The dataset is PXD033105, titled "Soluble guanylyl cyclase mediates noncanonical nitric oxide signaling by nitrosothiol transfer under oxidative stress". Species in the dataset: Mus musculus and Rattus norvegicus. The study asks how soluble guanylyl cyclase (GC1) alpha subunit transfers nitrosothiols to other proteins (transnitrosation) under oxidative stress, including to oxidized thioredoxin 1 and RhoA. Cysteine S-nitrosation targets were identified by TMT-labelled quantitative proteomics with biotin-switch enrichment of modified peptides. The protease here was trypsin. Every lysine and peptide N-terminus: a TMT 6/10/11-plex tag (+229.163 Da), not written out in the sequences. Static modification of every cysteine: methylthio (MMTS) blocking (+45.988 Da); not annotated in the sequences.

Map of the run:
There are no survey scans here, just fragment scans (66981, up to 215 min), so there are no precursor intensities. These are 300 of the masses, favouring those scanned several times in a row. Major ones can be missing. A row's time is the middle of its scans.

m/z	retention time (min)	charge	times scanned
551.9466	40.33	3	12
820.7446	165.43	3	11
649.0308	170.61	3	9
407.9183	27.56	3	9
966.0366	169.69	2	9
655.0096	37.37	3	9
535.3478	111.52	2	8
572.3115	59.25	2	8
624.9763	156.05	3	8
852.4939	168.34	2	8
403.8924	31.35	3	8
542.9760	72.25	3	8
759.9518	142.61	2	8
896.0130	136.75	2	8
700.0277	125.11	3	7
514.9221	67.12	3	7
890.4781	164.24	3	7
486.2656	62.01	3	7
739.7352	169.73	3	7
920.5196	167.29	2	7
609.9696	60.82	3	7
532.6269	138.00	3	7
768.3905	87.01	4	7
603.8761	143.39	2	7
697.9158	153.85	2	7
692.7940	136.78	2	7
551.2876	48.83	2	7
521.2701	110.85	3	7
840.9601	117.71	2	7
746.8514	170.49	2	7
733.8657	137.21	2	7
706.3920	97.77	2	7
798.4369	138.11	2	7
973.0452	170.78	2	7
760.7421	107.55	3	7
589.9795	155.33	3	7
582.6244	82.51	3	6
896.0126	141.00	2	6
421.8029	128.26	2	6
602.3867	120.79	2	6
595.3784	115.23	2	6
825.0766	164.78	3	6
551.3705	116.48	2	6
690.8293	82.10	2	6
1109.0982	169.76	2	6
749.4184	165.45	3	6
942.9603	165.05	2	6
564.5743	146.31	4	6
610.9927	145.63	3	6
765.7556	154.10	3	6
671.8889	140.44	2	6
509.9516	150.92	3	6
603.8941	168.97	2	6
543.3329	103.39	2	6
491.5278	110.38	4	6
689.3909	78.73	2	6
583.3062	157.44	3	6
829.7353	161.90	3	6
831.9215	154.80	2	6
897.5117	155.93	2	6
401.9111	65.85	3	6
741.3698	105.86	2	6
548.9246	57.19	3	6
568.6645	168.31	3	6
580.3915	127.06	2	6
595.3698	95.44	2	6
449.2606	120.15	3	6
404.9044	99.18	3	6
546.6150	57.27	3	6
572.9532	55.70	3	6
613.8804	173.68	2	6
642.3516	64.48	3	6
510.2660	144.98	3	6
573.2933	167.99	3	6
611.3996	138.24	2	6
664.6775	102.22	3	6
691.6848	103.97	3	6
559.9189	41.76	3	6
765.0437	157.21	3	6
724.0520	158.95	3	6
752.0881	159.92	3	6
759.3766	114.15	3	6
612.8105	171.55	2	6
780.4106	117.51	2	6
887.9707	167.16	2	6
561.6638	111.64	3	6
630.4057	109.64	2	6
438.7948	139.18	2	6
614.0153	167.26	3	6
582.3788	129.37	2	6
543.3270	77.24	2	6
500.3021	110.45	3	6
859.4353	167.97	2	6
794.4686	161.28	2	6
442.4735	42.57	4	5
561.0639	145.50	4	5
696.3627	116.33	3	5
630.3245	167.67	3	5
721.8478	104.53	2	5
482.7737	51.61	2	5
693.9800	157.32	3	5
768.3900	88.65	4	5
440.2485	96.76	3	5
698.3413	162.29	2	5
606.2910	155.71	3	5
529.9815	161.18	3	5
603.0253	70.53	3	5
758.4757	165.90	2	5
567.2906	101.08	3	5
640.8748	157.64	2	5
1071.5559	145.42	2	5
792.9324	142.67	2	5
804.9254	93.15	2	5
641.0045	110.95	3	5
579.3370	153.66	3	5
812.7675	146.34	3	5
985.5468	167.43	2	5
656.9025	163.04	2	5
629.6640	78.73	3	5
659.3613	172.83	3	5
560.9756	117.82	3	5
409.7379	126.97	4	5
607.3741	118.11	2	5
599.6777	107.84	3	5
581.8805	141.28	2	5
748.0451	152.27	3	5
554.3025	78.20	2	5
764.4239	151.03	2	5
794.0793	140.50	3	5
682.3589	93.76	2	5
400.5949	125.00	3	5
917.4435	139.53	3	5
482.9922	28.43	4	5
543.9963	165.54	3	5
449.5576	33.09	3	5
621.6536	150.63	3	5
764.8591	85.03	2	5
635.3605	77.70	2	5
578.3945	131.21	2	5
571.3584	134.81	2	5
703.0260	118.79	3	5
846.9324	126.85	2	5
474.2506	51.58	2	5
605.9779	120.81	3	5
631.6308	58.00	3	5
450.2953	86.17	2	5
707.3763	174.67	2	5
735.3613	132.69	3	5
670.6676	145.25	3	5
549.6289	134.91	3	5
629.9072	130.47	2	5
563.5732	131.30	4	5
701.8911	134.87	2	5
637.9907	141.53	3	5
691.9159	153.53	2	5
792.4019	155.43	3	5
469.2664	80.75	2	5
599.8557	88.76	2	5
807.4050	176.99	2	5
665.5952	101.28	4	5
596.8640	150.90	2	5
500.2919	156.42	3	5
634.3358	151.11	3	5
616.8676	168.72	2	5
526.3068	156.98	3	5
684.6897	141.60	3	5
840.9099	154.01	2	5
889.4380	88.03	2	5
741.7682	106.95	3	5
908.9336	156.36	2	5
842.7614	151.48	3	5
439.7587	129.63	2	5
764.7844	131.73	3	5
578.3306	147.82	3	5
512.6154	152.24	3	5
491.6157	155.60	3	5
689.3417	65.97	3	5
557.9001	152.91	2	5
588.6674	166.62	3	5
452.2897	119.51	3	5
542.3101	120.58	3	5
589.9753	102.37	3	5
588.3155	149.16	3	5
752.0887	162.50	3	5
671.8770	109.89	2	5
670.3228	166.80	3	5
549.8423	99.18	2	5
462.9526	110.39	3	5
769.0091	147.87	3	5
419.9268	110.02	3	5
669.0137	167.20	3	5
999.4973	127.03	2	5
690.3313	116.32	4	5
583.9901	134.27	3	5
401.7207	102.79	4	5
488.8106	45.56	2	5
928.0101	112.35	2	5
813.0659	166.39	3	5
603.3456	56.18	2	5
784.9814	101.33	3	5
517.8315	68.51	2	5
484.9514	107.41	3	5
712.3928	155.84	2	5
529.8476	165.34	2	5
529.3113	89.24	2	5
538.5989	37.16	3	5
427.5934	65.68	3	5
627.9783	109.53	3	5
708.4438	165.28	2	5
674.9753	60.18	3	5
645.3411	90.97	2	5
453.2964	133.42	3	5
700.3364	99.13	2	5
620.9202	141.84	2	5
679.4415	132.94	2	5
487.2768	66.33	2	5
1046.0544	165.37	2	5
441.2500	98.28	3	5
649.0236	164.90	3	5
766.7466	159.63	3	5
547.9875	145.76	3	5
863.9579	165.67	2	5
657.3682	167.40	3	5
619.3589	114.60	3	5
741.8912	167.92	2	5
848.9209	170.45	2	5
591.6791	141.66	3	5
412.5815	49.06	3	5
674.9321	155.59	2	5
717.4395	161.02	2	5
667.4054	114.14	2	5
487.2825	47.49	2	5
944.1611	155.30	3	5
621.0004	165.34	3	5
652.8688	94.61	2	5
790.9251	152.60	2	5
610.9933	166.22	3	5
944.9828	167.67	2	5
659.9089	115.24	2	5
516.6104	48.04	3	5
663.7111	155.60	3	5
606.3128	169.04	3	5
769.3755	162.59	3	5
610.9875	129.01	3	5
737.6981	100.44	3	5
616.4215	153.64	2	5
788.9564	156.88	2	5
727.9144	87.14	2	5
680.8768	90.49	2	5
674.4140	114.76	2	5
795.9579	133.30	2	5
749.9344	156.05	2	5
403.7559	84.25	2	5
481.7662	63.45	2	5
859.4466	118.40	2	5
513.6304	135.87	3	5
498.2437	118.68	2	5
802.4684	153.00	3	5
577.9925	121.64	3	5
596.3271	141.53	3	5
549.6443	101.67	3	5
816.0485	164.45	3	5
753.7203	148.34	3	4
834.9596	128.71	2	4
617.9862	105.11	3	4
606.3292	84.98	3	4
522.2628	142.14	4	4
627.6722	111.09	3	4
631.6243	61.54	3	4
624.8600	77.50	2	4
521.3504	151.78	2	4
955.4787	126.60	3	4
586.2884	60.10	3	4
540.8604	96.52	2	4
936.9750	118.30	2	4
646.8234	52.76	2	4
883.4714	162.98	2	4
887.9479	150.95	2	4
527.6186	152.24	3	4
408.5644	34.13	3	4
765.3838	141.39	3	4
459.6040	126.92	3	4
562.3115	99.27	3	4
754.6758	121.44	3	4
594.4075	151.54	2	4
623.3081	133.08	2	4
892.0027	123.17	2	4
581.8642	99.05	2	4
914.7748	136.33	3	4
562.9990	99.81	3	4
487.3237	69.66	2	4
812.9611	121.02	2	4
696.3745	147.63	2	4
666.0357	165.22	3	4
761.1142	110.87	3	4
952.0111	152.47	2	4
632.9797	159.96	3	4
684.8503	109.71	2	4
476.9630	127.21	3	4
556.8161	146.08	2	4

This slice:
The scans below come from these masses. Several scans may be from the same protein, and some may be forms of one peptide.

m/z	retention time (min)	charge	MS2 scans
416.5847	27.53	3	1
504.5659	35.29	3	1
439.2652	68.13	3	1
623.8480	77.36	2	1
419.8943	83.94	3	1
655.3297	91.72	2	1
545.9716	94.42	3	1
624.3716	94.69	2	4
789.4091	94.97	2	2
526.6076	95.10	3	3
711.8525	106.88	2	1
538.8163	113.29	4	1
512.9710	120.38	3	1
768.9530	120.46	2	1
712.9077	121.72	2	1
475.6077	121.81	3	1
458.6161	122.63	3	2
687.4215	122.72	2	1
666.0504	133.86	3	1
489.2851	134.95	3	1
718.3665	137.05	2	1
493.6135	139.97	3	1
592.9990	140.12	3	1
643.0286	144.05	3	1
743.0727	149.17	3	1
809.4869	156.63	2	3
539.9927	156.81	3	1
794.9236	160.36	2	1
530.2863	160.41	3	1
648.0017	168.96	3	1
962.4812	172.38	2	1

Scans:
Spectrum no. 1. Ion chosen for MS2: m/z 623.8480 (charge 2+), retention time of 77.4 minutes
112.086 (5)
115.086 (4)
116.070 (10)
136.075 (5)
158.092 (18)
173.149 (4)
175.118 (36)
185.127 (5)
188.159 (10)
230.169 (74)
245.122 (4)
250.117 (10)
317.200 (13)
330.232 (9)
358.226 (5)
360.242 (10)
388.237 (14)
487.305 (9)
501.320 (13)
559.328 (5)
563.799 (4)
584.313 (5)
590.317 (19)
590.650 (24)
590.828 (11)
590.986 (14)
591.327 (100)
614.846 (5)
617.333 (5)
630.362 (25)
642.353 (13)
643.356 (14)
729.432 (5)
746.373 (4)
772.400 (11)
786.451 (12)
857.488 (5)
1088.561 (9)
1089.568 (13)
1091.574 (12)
Putative peptide: SALEVGAQSR
Chance of being right: 99%
Protein: Mediator of DNA damage checkpoint protein 1 (Mdc1, Q5U2M8, Rattus norvegicus)
Labelled peaks:
112.086 → Imm-R-NH3
158.092 → y1-NH3
175.118 → y1
230.169 → intact tag
245.122 → y2-NH3
317.200 → b1
360.242 → a2
388.237 → b2
501.320 → b3
614.846 → precursor-H2O 2+
617.333 → y6
630.362 → b4
729.432 → b5
746.373 → y7
786.451 → b6
857.488 → b7

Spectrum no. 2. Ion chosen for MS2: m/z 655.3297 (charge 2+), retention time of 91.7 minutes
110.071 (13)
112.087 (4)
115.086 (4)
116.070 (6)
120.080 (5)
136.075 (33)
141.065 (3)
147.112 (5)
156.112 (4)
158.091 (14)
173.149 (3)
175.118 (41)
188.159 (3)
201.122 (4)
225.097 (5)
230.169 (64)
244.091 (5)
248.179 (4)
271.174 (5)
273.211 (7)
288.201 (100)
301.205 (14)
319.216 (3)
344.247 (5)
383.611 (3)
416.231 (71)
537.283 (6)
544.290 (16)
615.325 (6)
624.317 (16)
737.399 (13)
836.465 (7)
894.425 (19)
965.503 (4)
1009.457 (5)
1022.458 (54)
Putative peptide: ADQAYEDIR
Chance of being right: 99%
Protein: Coronin-6 (Coro6, Q920J3, Rattus norvegicus)
Labelled peaks:
112.087 → Imm-R-NH3
136.075 → Imm-Y
158.091 → y1-NH3
175.118 → y1
230.169 → intact tag
244.091 → int(DQ)
271.174 → y2-NH3
273.211 → a1
288.201 → y2
301.205 → b1
416.231 → b2
544.290 → b3
615.325 → b4
894.425 → y7
1009.457 → y8
1022.458 → b7

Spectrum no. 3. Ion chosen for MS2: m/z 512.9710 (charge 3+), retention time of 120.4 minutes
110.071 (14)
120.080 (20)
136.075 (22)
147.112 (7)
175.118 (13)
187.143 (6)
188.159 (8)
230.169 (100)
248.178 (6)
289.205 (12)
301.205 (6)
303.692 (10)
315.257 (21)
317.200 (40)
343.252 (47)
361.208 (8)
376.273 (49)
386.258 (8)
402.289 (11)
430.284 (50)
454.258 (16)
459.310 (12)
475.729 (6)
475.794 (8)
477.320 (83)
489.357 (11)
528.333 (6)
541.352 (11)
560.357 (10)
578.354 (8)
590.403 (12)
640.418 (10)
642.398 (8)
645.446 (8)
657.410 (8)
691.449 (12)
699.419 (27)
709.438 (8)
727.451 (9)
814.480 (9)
Putative peptide: LPTTGM[Oxidation]TITK
Chance of being right: 99%
Protein: Rho guanine nucleotide exchange factor 7 (Arhgef7, O55043, Rattus norvegicus)
Labelled peaks:
230.169 → intact tag
315.257 → a1
343.252 → b1
376.273 → y1
459.310 → y2-H2O
477.320 → y2
541.352 → b3
590.403 → y3
642.398 → b4
691.449 → y4
699.419 → b5

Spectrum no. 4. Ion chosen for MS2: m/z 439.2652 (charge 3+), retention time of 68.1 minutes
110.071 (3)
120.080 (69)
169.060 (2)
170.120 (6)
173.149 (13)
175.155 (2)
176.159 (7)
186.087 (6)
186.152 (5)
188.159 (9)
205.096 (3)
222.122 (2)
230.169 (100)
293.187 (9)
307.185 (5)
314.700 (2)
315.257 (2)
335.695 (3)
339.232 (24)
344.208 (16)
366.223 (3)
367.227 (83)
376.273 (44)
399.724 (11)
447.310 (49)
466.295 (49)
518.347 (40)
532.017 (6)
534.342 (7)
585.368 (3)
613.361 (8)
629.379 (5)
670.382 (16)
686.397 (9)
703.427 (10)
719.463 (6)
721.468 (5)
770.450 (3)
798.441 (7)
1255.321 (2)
Putative peptide: HVFGQAAK
Chance of being right: 99%
Protein: Coronin-6 (Coro6, Q920J3, Rattus norvegicus)
Labelled peaks:
110.071 → Imm-H
120.080 → Imm-F
186.087 → int(GQ)
205.096 → int(FG)
230.169 → intact tag
307.185 → b3 2+
335.695 → b4 2+
339.232 → a1
367.227 → b1
376.273 → y1
399.724 → b5 2+
447.310 → y2
466.295 → b2
518.347 → y3
585.368 → a3
613.361 → b3
629.379 → y4-NH3
670.382 → b4
686.397 → y5-NH3
703.427 → y5
770.450 → a5
798.441 → b5

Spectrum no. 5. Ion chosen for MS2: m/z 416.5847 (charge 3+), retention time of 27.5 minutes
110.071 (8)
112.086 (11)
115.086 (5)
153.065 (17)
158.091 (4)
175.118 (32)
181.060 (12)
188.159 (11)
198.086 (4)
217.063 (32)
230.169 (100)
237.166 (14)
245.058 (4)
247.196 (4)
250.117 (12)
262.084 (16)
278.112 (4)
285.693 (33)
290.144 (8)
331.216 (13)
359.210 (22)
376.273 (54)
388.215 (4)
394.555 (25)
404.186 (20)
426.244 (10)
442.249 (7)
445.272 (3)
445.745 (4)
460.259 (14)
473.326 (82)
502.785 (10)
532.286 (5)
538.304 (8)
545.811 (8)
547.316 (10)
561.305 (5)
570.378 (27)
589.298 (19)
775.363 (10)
Putative peptide: EGYVPPK
Chance of being right: 85%
Protein: Coronin-6 (Coro6, Q920J3, Rattus norvegicus)
Labelled peaks:
230.169 → intact tag
237.166 → y2 2+
285.693 → y3 2+
331.216 → a1
359.210 → b1
376.273 → y1
445.272 → y6 2+
473.326 → y2
570.378 → y3

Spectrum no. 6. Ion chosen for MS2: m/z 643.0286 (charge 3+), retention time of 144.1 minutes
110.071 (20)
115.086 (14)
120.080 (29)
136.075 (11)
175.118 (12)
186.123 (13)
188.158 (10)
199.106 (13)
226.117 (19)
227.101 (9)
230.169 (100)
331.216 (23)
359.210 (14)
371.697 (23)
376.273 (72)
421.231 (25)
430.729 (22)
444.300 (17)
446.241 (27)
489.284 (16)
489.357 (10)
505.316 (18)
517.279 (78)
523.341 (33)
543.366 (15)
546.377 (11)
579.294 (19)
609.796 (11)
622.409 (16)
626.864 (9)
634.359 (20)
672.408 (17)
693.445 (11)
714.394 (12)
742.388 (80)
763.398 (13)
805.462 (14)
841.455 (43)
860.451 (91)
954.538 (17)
Putative peptide: ESAPQVLLPEEEK
Chance of being right: 99%
Protein: Rho guanine nucleotide exchange factor 7 (Arhgef7, O55043, Rattus norvegicus)
Labelled peaks:
199.106 → int(PE-CO)
226.117 → int(PQ)
227.101 → int(PE)
230.169 → intact tag
331.216 → a1
359.210 → b1
376.273 → y1
430.729 → y5 2+
446.241 → b2
489.284 → a3
505.316 → y2
517.279 → b3
634.359 → y3
714.394 → a5
742.388 → b5
763.398 → y4
841.455 → b6
860.451 → y5
954.538 → b7
Another precursor seems to contribute: TLVEM[Oxidation]SDNTAVFK [z=3] - b2 444.300, y2 523.341, b3 543.366, y3 622.409, b4 672.408, y4 693.445

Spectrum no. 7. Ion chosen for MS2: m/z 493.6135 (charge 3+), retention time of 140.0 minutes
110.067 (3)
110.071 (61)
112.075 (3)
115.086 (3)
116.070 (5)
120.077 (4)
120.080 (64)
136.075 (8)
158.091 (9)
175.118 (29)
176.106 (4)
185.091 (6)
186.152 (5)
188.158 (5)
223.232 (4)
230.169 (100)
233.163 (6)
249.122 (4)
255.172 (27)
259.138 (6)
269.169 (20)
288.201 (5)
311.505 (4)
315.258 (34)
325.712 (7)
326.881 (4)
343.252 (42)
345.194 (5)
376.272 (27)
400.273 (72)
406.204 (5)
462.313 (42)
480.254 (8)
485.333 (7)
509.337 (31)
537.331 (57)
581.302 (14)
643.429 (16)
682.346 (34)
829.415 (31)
Putative peptide: LGHIFTTGFTR
Chance of being right: 99%
Protein: Coronin-6 (Coro6, Q920J3, Rattus norvegicus)
Labelled peaks:
110.071 → Imm-H
120.080 → Imm-F
158.091 → y1-NH3
175.118 → y1
230.169 → intact tag
249.122 → int(FT)
259.138 → y2-NH3
269.169 → b3 2+
315.258 → a1
325.712 → b4 2+
343.252 → b1
400.273 → b2
406.204 → y3-NH3
480.254 → y4
509.337 → a3
537.331 → b3
581.302 → y5
682.346 → y6
829.415 → y7

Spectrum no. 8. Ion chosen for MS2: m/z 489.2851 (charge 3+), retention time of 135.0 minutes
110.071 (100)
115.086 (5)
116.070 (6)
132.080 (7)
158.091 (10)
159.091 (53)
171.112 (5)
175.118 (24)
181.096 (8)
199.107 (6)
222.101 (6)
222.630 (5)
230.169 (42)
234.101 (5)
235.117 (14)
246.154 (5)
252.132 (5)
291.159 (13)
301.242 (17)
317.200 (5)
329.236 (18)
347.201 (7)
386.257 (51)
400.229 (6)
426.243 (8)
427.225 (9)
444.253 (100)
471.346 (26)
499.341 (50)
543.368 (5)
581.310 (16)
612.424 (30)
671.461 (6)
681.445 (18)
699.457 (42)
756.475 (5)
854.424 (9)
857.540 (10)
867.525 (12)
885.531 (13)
Putative peptide: VGILSWHPTAR
Chance of being right: 99%
Protein: Coronin-6 (Coro6, Q920J3, Rattus norvegicus)
Labelled peaks:
110.071 → Imm-H
158.091 → y1-NH3
159.091 → Imm-W
171.112 → int(GI)
175.118 → y1
181.096 → int(PT-H2O)
199.107 → int(PT)
222.630 → y4 2+
230.169 → intact tag
235.117 → int(HP)
246.154 → y2
291.159 → y5 2+
301.242 → a1
329.236 → b1
347.201 → y3
386.257 → b2
426.243 → y4-H2O
427.225 → y4-NH3
444.253 → y4
471.346 → a3
499.341 → b3
581.310 → y5
612.424 → b4
671.461 → a5
681.445 → b5-H2O
699.457 → b5
854.424 → y7
857.540 → a6
867.525 → b6-H2O
885.531 → b6

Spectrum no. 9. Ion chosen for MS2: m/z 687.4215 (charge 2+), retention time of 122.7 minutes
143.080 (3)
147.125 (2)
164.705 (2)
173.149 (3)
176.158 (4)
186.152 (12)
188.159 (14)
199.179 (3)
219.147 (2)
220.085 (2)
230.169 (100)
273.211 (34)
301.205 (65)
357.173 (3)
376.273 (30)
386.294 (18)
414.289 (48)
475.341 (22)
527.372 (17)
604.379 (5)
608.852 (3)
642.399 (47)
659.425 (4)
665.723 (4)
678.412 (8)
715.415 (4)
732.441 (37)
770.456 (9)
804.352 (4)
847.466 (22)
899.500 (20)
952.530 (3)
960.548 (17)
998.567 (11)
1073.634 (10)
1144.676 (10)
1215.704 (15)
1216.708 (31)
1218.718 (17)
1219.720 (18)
Putative peptide: ALIDQEVK
Chance of being right: 99%
Protein: Acyl-protein thioesterase 1 (Lypla1, P70470, Rattus norvegicus)
Labelled peaks:
230.169 → intact tag
273.211 → a1
301.205 → b1
357.173 → int(IDQ)
376.273 → y1
386.294 → a2
414.289 → b2
475.341 → y2
527.372 → b3
604.379 → y3
642.399 → b4
678.412 → precursor-H2O 2+
715.415 → y4-NH3
732.441 → y4
770.456 → b5
847.466 → y5
899.500 → b6
960.548 → y6
998.567 → b7
1073.634 → y7

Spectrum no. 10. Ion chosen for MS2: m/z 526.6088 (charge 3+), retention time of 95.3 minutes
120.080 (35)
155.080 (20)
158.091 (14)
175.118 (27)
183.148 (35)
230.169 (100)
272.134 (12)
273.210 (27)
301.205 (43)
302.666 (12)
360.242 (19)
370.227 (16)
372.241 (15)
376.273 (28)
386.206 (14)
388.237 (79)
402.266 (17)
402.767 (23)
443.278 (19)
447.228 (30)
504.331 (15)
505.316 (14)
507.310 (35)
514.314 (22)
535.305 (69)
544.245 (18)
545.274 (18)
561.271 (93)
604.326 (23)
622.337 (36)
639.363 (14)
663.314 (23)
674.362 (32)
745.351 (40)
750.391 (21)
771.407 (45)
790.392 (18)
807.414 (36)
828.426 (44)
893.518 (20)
Putative peptide: ASFSQGPINSANR
Chance of being right: 99%
Protein: Acyl-protein thioesterase 1 (Lypla1, P70470, Rattus norvegicus)
Labelled peaks:
120.080 → Imm-F
155.080 → int(GP)
158.091 → y1-NH3
175.118 → y1
230.169 → intact tag
272.134 → y2-NH3
273.210 → a1
301.205 → b1
360.242 → a2
370.227 → b2-H2O
386.206 → y7 2+
388.237 → b2
447.228 → y4
507.310 → a3
535.305 → b3
544.245 → y5-NH3
561.271 → y5
604.326 → b4-H2O
622.337 → b4
750.391 → b5
771.407 → y7
790.392 → b6-NH3
807.414 → b6
828.426 → y8

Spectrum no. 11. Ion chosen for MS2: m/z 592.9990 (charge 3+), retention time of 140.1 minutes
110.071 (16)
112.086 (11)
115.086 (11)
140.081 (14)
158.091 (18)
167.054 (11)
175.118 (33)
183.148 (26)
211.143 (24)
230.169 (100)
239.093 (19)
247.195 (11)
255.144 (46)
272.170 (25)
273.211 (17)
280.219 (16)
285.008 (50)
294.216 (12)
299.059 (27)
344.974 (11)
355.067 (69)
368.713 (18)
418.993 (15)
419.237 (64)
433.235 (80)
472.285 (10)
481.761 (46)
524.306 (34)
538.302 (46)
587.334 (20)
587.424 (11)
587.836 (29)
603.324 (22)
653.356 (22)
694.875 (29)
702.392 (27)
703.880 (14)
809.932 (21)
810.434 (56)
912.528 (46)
Putative peptide: KCEPIVMTVPR
Chance of being right: 99%
Protein: Coronin-6 (Coro6, Q920J3, Rattus norvegicus) (or a close relative)
Labelled peaks:
112.086 → Imm-R-NH3
158.091 → y1-NH3
175.118 → y1
183.148 → int(PI-CO)
211.143 → int(PI)
230.169 → intact tag
255.144 → y2-NH3
272.170 → y2
294.216 → b1 2+
368.713 → b2 2+
433.235 → b3 2+
472.285 → y4
481.761 → b4 2+
538.302 → b5 2+
587.424 → b1
587.836 → b6 2+
603.324 → y5
653.356 → b7 2+
694.875 → b8-H2O 2+
702.392 → y6
703.880 → b8 2+
912.528 → y8

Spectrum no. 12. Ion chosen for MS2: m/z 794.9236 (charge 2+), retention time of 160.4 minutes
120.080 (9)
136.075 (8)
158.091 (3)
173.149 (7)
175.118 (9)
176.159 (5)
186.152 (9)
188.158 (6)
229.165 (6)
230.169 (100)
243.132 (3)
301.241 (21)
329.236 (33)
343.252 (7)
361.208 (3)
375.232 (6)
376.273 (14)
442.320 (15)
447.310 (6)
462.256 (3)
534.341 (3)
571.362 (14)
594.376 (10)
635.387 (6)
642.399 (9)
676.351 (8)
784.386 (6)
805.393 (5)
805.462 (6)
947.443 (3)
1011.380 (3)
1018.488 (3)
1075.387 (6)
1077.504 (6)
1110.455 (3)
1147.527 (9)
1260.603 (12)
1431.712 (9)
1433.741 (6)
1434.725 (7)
Putative peptide: VIEAYCTSAK
Chance of being right: 99%
Protein: Rho guanine nucleotide exchange factor 7 (Arhgef7, O55043, Rattus norvegicus)
Labelled peaks:
136.075 → Imm-Y
230.169 → intact tag
243.132 → int(IE)
301.241 → a1
329.236 → b1
376.273 → y1
442.320 → b2
447.310 → y2
534.341 → y3
571.362 → b3
635.387 → y4
642.399 → b4
784.386 → y5
805.462 → b5
947.443 → y6
1018.488 → y7
1147.527 → y8
1260.603 → y9

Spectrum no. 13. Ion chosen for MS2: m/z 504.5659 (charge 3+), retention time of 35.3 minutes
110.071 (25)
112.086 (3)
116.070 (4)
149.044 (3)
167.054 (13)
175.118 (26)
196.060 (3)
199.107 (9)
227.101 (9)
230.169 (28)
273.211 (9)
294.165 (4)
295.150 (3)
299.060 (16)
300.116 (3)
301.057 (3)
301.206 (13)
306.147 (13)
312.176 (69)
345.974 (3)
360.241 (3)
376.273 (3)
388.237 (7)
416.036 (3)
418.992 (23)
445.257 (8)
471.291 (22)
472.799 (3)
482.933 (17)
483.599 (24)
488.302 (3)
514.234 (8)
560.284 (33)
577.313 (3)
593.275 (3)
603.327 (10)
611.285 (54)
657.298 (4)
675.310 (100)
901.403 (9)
Putative peptide: ASGDDPEPSDHR
Chance of being right: 99%
Protein: Mediator of DNA damage checkpoint protein 1 (Mdc1, Q5U2M8, Rattus norvegicus)
Labelled peaks:
110.071 → Imm-H
112.086 → Imm-R-NH3
175.118 → y1
199.107 → int(PE-CO)
227.101 → int(PE)
230.169 → intact tag
273.211 → a1
294.165 → y2-H2O
295.150 → y2-NH3
300.116 → int(PSD)
301.206 → b1
306.147 → y5 2+
312.176 → y2
360.241 → a2
388.237 → b2
445.257 → b3
514.234 → y4
560.284 → b4
593.275 → y5-H2O
611.285 → y5
657.298 → b5-H2O
675.310 → b5
901.403 → b7

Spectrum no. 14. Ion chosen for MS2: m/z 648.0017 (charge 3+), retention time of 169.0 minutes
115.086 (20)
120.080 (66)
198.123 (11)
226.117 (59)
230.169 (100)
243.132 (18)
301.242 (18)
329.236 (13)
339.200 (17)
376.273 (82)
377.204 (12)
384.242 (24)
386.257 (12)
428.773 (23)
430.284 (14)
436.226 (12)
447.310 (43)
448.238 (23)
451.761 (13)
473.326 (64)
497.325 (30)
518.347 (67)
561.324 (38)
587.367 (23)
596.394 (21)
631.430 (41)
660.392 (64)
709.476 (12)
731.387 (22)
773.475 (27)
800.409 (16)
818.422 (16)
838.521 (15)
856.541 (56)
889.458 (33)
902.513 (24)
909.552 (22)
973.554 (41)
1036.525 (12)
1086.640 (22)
Putative peptide: VTWDSAFCAVNPK
Chance of being right: 99%
Protein: Coronin-6 (Coro6, Q920J3, Rattus norvegicus)
Labelled peaks:
120.080 → Imm-F
230.169 → intact tag
301.242 → a1
329.236 → b1
376.273 → y1
430.284 → b2
473.326 → y2
587.367 → y3
731.387 → b4
800.409 → b5-H2O
818.422 → b5
889.458 → b6
1036.525 → b7

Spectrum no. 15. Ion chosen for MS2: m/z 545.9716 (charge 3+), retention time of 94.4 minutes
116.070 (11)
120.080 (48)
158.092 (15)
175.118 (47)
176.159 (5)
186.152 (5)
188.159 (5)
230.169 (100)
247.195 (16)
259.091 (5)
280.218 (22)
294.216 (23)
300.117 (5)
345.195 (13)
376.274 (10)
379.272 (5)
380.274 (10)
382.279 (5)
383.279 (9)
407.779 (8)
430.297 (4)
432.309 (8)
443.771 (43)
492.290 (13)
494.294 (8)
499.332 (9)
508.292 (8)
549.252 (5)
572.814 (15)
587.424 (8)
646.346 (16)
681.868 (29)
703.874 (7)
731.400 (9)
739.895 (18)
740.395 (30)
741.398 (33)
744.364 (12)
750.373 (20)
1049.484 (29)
Putative peptide: KPSDEEFAVR
Chance of being right: 99%
Protein: Rho guanine nucleotide exchange factor 7 (Arhgef7, O55043, Rattus norvegicus)
Labelled peaks:
120.080 → Imm-F
158.092 → y1-NH3
175.118 → y1
230.169 → intact tag
259.091 → int(EE)
294.216 → b1 2+
300.117 → int(PSD)
443.771 → b4 2+
492.290 → y4
508.292 → b5 2+
572.814 → b6 2+
587.424 → b1
646.346 → b7 2+
681.868 → b8 2+
731.400 → b9 2+
750.373 → y6
1049.484 → y9

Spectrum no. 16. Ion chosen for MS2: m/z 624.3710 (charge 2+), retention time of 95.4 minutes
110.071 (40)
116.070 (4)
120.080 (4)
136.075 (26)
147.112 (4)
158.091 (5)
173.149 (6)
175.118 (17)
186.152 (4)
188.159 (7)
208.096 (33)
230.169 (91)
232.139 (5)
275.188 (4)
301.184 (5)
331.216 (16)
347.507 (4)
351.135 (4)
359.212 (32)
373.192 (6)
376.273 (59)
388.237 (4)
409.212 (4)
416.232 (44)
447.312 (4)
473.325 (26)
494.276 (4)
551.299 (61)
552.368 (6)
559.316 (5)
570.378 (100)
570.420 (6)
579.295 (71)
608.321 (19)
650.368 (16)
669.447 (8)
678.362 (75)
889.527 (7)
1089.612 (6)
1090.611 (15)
Same neutral mass as scan 5, in a different charge state, but 68 min later. The peaks in common include that scan's b1, y1, y2 and y3.
Putative peptide: EGYVPPK
Chance of being right: 99%
Protein: Coronin-6 (Coro6, Q920J3, Rattus norvegicus)
Labelled peaks:
136.075 → Imm-Y
230.169 → intact tag
331.216 → a1
359.212 → b1
376.273 → y1
388.237 → a2
416.232 → b2
473.325 → y2
551.299 → a3
552.368 → y3-H2O
570.378 → y3
579.295 → b3
650.368 → a4
669.447 → y4
678.362 → b4
889.527 → y6

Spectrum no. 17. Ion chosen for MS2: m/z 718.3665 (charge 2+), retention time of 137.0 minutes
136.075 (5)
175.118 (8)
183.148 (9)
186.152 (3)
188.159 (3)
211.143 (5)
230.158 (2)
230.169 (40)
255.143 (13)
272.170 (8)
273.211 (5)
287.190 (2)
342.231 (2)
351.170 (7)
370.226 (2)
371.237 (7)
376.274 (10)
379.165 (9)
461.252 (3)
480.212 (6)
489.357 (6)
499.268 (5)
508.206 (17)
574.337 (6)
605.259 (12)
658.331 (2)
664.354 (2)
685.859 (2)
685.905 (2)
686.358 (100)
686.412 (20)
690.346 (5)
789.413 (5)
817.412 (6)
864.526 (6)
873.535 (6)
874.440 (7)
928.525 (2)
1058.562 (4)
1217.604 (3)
Putative peptide: CEPIVM[Oxidation]TVPR
Chance of being right: 99%
Protein: Coronin-6 (Coro6, Q920J3, Rattus norvegicus) (or a close relative)
Labelled peaks:
175.118 → y1
230.169 → intact tag
255.143 → y2-NH3
272.170 → y2
351.170 → a1
371.237 → y3
379.165 → b1
480.212 → a2
508.206 → b2
605.259 → b3
789.413 → a5
817.412 → b5
864.526 → y8-CH4SO
928.525 → y8

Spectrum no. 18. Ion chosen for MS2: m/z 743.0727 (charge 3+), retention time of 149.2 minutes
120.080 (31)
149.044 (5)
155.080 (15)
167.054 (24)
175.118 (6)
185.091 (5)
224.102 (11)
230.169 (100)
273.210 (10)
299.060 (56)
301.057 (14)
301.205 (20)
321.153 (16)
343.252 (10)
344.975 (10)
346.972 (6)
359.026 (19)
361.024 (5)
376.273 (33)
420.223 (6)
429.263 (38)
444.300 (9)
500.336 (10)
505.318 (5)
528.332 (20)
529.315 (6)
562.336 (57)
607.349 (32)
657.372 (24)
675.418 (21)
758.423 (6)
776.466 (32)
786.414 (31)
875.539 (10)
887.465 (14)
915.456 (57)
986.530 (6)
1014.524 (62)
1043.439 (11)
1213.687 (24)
Putative peptide: AQVEEEVPGPSVTLGEK
Chance of being right: 99%
Protein: Mediator of DNA damage checkpoint protein 1 (Mdc1, Q5U2M8, Rattus norvegicus)
Labelled peaks:
155.080 → int(PG)
185.091 → int(PS)
230.169 → intact tag
273.210 → a1
301.205 → b1
376.273 → y1
429.263 → b2
500.336 → a3
505.318 → y2
528.332 → b3
562.336 → y3
607.349 → y10 2+
657.372 → b4
675.418 → y4
758.423 → a5
776.466 → y5
786.414 → b5
875.539 → y6
887.465 → a6
915.456 → b6
986.530 → a7
1014.524 → b7
1213.687 → y10

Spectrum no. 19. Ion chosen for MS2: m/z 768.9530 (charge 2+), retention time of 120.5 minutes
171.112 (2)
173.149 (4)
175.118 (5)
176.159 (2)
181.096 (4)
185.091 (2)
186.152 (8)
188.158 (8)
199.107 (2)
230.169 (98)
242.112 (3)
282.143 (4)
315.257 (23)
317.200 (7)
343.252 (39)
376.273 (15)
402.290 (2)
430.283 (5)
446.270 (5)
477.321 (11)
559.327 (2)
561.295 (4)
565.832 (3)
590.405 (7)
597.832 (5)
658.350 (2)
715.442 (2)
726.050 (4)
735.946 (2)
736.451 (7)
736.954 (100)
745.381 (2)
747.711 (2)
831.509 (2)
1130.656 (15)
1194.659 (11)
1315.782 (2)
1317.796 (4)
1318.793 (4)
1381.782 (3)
Same neutral mass as scan 3, in a different charge state and at about the same time. The peaks in common include scan 3's b1, y1, y2 and y3.
Putative peptide: LPTTGM[Oxidation]TITK
Chance of being right: 90%
Protein: Rho guanine nucleotide exchange factor 7 (Arhgef7, O55043, Rattus norvegicus)
Labelled peaks:
230.169 → intact tag
315.257 → a1
343.252 → b1
376.273 → y1
477.321 → y2
565.832 → y9-CH4SO 2+
590.405 → y3
597.832 → y9 2+
736.954 → precursor-CH4SO 2+
831.509 → y6-CH4SO
1130.656 → y9-CH4SO
1194.659 → y9

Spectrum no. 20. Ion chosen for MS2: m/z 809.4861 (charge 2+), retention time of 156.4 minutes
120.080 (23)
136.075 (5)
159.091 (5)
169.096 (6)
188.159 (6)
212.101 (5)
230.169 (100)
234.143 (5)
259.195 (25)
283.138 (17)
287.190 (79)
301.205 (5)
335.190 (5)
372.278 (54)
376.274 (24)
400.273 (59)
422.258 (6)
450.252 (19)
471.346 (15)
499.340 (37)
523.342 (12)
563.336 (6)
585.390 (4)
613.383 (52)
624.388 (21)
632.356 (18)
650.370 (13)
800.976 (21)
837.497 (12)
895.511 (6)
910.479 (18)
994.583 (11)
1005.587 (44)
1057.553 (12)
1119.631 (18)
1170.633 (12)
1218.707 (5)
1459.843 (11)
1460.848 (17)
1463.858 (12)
Putative peptide: GLVNPANVTFK
Chance of being right: 99%
Protein: Acyl-protein thioesterase 1 (Lypla1, P70470, Rattus norvegicus)
Labelled peaks:
120.080 → Imm-F
169.096 → int(PA)
212.101 → int(NP)
230.169 → intact tag
259.195 → a1
283.138 → int(NPA)
287.190 → b1
372.278 → a2
376.274 → y1
400.273 → b2
471.346 → a3
499.340 → b3
523.342 → y2
585.390 → a4
613.383 → b4
624.388 → y3
800.976 → precursor-NH3 2+
837.497 → y5
895.511 → b7
994.583 → b8
1005.587 → y7
1119.631 → y8
1218.707 → y9

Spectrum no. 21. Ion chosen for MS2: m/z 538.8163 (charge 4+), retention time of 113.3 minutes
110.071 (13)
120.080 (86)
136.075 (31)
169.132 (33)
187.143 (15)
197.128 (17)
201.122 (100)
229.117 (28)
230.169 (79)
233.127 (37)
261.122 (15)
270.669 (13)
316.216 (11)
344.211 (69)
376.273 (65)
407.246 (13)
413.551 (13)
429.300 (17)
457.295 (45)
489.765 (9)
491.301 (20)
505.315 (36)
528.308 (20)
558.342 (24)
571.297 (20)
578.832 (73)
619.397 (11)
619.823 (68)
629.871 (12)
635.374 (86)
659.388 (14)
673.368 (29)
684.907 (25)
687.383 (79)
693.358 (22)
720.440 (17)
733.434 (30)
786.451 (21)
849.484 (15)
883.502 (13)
Putative peptide: NITEPVITLEGHSKR
Chance of being right: 99%
Protein: Coronin-6 (Coro6, Q920J3, Rattus norvegicus)
Labelled peaks:
110.071 → Imm-H
230.169 → intact tag
316.216 → a1
344.211 → b1
407.246 → y5 2+
429.300 → a2
457.295 → b2
528.308 → y7 2+
558.342 → b3
578.832 → y8 2+
635.374 → y9 2+
659.388 → a4
684.907 → y10 2+
687.383 → b4
733.434 → y11 2+
883.502 → b6

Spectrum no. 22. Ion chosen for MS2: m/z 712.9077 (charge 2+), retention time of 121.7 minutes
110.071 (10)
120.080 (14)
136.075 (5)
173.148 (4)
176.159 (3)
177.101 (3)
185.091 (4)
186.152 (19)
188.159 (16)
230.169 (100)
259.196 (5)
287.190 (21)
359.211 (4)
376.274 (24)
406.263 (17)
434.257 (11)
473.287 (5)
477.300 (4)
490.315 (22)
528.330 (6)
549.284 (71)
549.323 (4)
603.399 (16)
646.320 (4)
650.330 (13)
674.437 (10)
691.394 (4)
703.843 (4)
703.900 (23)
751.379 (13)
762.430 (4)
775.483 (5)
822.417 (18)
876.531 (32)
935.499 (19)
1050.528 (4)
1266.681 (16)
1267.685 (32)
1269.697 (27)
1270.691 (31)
Putative peptide: GFDTTAINK
Chance of being right: 99%
Protein: Rho guanine nucleotide exchange factor 7 (Arhgef7, O55043, Rattus norvegicus)
Labelled peaks:
120.080 → Imm-F
230.169 → intact tag
259.196 → a1
287.190 → b1
376.274 → y1
406.263 → a2
434.257 → b2
473.287 → y2-NH3
490.315 → y2
549.284 → b3
603.399 → y3
650.330 → b4
674.437 → y4
703.900 → precursor-H2O 2+
751.379 → b5
775.483 → y5
822.417 → b6
876.531 → y6
935.499 → b7

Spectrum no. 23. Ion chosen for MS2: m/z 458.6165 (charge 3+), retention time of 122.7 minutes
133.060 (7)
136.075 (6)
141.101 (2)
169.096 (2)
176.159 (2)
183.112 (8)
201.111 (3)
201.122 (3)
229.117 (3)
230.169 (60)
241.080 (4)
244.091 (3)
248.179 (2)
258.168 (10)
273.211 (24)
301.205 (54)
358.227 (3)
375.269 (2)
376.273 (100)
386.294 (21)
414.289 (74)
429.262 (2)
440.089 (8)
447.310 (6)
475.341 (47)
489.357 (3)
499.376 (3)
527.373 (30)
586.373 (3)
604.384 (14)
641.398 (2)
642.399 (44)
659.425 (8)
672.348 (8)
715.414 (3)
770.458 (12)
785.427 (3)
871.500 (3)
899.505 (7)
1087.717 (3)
The same neutral mass as scan 9, at another charge and at about the same time. Shared peaks include scan 9's b2, b3, b4, b5, b6, y1, y2 and y3.
Putative peptide: ALIDQEVK
Chance of being right: 99%
Protein: Acyl-protein thioesterase 1 (Lypla1, P70470, Rattus norvegicus)
Labelled peaks:
201.122 → int(ID-CO)
229.117 → int(ID)
230.169 → intact tag
244.091 → int(DQ)
273.211 → a1
301.205 → b1
376.273 → y1
386.294 → a2
414.289 → b2
475.341 → y2
499.376 → a3
527.373 → b3
586.373 → y3-H2O
604.384 → y3
642.399 → b4
715.414 → y4-NH3
770.458 → b5
871.500 → a6
899.505 → b6

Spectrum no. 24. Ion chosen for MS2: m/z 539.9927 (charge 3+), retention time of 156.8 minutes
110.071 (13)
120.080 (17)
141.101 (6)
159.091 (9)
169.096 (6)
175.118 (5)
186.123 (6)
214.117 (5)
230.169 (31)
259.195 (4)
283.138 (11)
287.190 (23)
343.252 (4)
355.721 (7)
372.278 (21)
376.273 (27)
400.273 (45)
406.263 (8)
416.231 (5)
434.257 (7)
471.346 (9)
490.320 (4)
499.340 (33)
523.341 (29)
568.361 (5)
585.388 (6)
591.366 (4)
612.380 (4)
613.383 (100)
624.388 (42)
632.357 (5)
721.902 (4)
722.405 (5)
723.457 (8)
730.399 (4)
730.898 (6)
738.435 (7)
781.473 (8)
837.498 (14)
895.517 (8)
The same neutral mass as scan 20, in a different charge state and at about the same time. Recurring here: that scan's b2, b3, b4, b7, y1, y2, y3 and y5.
Putative peptide: GLVNPANVTFK
Chance of being right: 99%
Protein: Acyl-protein thioesterase 1 (Lypla1, P70470, Rattus norvegicus)
Labelled peaks:
120.080 → Imm-F
141.101 → int(PA-CO)
169.096 → int(PA)
186.123 → int(VN-CO)
214.117 → int(VN)
230.169 → intact tag
259.195 → a1
283.138 → int(NPA)
287.190 → b1
372.278 → a2
376.273 → y1
400.273 → b2
471.346 → a3
499.340 → b3
523.341 → y2
585.388 → a4
613.383 → b4
624.388 → y3
723.457 → y4
781.473 → b6
837.498 → y5
895.517 → b7

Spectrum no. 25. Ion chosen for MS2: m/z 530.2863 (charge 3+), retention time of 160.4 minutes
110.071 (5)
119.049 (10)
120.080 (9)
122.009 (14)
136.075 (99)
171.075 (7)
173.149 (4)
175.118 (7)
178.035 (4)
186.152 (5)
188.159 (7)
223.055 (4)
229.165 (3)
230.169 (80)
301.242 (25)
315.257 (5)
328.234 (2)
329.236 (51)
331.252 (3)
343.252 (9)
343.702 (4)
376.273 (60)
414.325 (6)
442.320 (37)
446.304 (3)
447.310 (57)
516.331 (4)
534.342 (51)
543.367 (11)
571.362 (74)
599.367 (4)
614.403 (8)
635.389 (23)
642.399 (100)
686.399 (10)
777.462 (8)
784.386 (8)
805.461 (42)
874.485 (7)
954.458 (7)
The same neutral mass as scan 12, in a different charge state and at about the same time. Shared peaks include scan 12's b3, b4, b5, y1, y2, y3, y4 and y5.
Putative peptide: VIEAYCTSAK
Chance of being right: 99%
Protein: Rho guanine nucleotide exchange factor 7 (Arhgef7, O55043, Rattus norvegicus)
Labelled peaks:
136.075 → Imm-Y
230.169 → intact tag
301.242 → a1
329.236 → b1
376.273 → y1
414.325 → a2
442.320 → b2
447.310 → y2
516.331 → y3-H2O
534.342 → y3
543.367 → a3
571.362 → b3
614.403 → a4
635.389 → y4
642.399 → b4
777.462 → a5
784.386 → y5
805.461 → b5
954.458 → b6

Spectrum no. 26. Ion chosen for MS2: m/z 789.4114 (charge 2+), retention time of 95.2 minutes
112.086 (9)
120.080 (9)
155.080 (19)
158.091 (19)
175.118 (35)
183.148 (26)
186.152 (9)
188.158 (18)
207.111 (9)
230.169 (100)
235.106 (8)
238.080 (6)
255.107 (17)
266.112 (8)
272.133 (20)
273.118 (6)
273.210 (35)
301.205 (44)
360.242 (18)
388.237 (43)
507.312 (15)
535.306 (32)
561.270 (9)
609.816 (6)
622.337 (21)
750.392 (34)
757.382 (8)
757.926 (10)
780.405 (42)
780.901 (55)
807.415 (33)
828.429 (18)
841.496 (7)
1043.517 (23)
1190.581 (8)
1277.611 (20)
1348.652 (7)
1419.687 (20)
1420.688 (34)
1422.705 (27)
Same neutral mass as scan 10, in a different charge state and at about the same time. The peaks in common include scan 10's b2, b3, b4, b5, b6, y1, y5 and y8.
Putative peptide: ASFSQGPINSANR
Chance of being right: 99%
Protein: Acyl-protein thioesterase 1 (Lypla1, P70470, Rattus norvegicus)
Labelled peaks:
112.086 → Imm-R-NH3
120.080 → Imm-F
155.080 → int(GP)
158.091 → y1-NH3
175.118 → y1
207.111 → int(SF-CO)
230.169 → intact tag
235.106 → int(SF)
255.107 → int(SQG-H2O)
272.133 → y2-NH3
273.118 → int(SQG)
273.210 → a1
301.205 → b1
360.242 → a2
388.237 → b2
507.312 → a3
535.306 → b3
561.270 → y5
622.337 → b4
750.392 → b5
780.405 → precursor-H2O 2+
780.901 → precursor-NH3 2+
807.415 → b6
828.429 → y8
1043.517 → y10
1190.581 → y11
1277.611 → y12

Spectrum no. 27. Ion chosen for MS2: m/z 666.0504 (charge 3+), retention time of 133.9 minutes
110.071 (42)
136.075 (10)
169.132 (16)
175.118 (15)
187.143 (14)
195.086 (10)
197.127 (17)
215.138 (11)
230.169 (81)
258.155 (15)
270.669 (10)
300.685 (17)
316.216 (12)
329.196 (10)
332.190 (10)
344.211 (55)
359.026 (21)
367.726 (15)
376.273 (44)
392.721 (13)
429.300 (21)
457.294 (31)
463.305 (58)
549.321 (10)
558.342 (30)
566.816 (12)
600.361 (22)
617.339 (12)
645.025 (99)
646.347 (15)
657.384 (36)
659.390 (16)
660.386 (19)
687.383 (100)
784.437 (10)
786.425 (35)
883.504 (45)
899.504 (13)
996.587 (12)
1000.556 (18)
Against scan 21, this peptide measures about 156.11 Da lighter. Shared peaks include scan 21's b1, b2, b3, b4 and b6. Shifted by that mass, divided by the ion's charge: that scan's y5 2+ to 329.196 (y4 2+ here).
Putative peptide: NITEPVITLEGHSK
Chance of being right: 99%
Protein: Coronin-6 (Coro6, Q920J3, Rattus norvegicus)
Labelled peaks:
110.071 → Imm-H
169.132 → int(PV-CO)
187.143 → int(IT-CO)
195.086 → int(GH)
197.127 → int(PV)
215.138 → int(IT)
230.169 → intact tag
300.685 → y3 2+
316.216 → a1
329.196 → y4 2+
344.211 → b1
376.273 → y1
429.300 → a2
457.294 → b2
463.305 → y2
558.342 → b3
600.361 → y3
657.384 → y4
659.390 → a4
687.383 → b4
784.437 → b5
786.425 → y5
883.504 → b6
899.504 → y6
996.587 → b7
1000.556 → y7

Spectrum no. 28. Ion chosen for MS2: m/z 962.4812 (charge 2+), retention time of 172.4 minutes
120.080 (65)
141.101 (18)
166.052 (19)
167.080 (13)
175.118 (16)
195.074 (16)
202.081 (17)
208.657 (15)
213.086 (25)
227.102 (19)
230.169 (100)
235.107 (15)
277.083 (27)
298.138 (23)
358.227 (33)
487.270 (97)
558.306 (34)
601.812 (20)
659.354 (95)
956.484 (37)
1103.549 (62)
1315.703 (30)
Putative peptide: QEATPEAFVLSNLEM[Oxidation]
Chance of being right: 99%
Protein: Mediator of DNA damage checkpoint protein 1 (Mdc1, Q5U2M8, Rattus norvegicus)
Labelled peaks:
120.080 → Imm-F
166.052 → y1
202.081 → int(SN)
227.102 → int(PE)
230.169 → intact tag
277.083 → y2-H2O
298.138 → int(PEA)
358.227 → b1
487.270 → b2
558.306 → b3
659.354 → b4
956.484 → b7
1103.549 → b8
1315.703 → b10

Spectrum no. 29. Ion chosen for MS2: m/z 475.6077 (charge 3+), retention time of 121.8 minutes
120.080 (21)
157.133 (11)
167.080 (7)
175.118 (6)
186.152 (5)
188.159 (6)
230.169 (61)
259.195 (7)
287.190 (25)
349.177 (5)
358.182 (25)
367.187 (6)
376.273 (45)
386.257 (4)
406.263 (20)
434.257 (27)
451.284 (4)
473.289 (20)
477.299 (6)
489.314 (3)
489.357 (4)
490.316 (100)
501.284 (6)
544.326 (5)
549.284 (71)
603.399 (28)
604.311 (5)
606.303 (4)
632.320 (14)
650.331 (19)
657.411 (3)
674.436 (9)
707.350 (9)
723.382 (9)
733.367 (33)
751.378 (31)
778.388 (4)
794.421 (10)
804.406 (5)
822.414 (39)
The same neutral mass as scan 22, in a different charge state and at about the same time. The peaks in common include scan 22's b3, b4, b5, b6, y1, y2, y3 and y4.
Putative peptide: GFDTTAINK
Chance of being right: 99%
Protein: Rho guanine nucleotide exchange factor 7 (Arhgef7, O55043, Rattus norvegicus)
Labelled peaks:
120.080 → Imm-F
230.169 → intact tag
259.195 → a1
287.190 → b1
376.273 → y1
406.263 → a2
434.257 → b2
473.289 → y2-NH3
490.316 → y2
549.284 → b3
603.399 → y3
632.320 → b4-H2O
650.331 → b4
657.411 → y4-NH3
674.436 → y4
723.382 → a5
733.367 → b5-H2O
751.378 → b5
794.421 → a6
804.406 → b6-H2O
822.414 → b6

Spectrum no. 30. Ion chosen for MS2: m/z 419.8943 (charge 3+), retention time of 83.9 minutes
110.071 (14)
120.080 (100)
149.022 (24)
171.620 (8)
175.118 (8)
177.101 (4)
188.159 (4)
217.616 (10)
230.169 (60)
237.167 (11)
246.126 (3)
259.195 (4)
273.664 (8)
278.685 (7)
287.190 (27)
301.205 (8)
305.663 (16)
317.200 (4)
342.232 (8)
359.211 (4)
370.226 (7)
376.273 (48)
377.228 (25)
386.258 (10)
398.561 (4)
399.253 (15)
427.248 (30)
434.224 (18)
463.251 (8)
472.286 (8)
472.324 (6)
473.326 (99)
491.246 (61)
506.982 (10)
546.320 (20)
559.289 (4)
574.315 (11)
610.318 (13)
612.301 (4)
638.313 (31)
Putative peptide: GM[Oxidation]GFM[Oxidation]PK
Chance of being right: 99%
Protein: Coronin-6 (Coro6, Q920J3, Rattus norvegicus)
Labelled peaks:
120.080 → Imm-F
230.169 → intact tag
237.167 → y2 2+
259.195 → a1
287.190 → b1
370.226 → b2-CH4SO
376.273 → y1
398.561 → precursor-CH4SO 3+
427.248 → b3-CH4SO
434.224 → b2
463.251 → a3
473.326 → y2
491.246 → b3
574.315 → b4-CH4SO
610.318 → a4
638.313 → b4

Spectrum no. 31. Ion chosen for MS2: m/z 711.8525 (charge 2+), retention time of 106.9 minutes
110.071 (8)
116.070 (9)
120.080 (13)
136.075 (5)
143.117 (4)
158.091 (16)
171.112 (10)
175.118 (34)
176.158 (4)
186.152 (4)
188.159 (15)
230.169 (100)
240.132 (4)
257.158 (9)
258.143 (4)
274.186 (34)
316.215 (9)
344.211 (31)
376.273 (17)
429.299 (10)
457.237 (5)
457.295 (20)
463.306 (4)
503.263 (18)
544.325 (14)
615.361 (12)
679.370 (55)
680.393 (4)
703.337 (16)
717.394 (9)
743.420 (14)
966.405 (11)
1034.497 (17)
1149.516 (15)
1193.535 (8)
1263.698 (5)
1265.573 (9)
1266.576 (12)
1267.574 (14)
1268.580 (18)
Putative peptide: NLSAQCQEVR
Chance of being right: 99%
Protein: Rho guanine nucleotide exchange factor 7 (Arhgef7, O55043, Rattus norvegicus)
Labelled peaks:
158.091 → y1-NH3
175.118 → y1
230.169 → intact tag
257.158 → y2-NH3
274.186 → y2
316.215 → a1
344.211 → b1
429.299 → a2
457.295 → b2
544.325 → b3
615.361 → b4
703.337 → precursor-NH3 2+
743.420 → b5
966.405 → y8
1149.516 → b8

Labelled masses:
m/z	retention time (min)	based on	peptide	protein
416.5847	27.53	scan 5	EGYVPPK	Coro6
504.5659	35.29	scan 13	ASGDDPEPSDHR	Mdc1
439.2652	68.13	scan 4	HVFGQAAK	Coro6
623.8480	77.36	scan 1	SALEVGAQSR	Mdc1
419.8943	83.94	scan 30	GM[Oxidation]GFM[Oxidation]PK	Coro6
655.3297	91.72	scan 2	ADQAYEDIR	Coro6
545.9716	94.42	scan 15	KPSDEEFAVR	Arhgef7
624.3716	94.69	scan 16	EGYVPPK	Coro6
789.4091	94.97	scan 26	ASFSQGPINSANR	Lypla1
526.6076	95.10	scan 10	ASFSQGPINSANR	Lypla1
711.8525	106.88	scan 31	NLSAQCQEVR	Arhgef7
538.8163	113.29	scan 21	NITEPVITLEGHSKR	Coro6
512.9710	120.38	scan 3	LPTTGM[Oxidation]TITK	Arhgef7
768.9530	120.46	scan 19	LPTTGM[Oxidation]TITK	Arhgef7
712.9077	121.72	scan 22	GFDTTAINK	Arhgef7
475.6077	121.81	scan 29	GFDTTAINK	Arhgef7
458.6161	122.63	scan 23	ALIDQEVK	Lypla1
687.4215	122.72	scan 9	ALIDQEVK	Lypla1
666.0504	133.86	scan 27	NITEPVITLEGHSK	Coro6
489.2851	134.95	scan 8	VGILSWHPTAR	Coro6
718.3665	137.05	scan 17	CEPIVM[Oxidation]TVPR	Coro6 (or a close relative)
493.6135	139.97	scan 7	LGHIFTTGFTR	Coro6
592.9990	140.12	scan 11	KCEPIVMTVPR	Coro6 (or a close relative)
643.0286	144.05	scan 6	ESAPQVLLPEEEK	Arhgef7
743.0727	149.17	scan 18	AQVEEEVPGPSVTLGEK	Mdc1
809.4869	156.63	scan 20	GLVNPANVTFK	Lypla1
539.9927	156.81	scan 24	GLVNPANVTFK	Lypla1
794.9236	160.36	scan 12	VIEAYCTSAK	Arhgef7
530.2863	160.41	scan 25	VIEAYCTSAK	Arhgef7
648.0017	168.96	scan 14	VTWDSAFCAVNPK	Coro6
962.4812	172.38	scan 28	QEATPEAFVLSNLEM[Oxidation]	Mdc1

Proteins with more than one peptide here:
- Scans 1, 13, 18 and 28: 4 peptides of Mediator of DNA damage checkpoint protein 1 (Mdc1, Q5U2M8, Rattus norvegicus). These scans cover residues 509-525, 579-588, 779-790 and 1265-1279 of its 1279 residues.
- Scans 2, 4, 5, 7, 8, 11, 14, 16, 17, 21, 27 and 30: 11 peptides of Coronin-6 (Coro6, Q920J3, Rattus norvegicus). These scans cover residues 13-29, 33-45, 119-144, 230-240, 317-323, 343-353 and 393-399 of its 472 residues. 2 of the peptides could also come from a close relative.
- Scans 3, 6, 12, 15, 19, 22, 25, 29 and 31: 6 peptides of Rho guanine nucleotide exchange factor 7 (Arhgef7, O55043, Rattus norvegicus). These scans cover residues 83-91, 265-274, 348-357, 514-523, 538-547 and 559-571 of its 646 residues.
- Scans 9, 10, 20, 23, 24 and 26: 3 peptides of Acyl-protein thioesterase 1 (Lypla1, P70470, Rattus norvegicus). These scans cover residues 98-105, 150-162 and 191-201 of its 230 residues.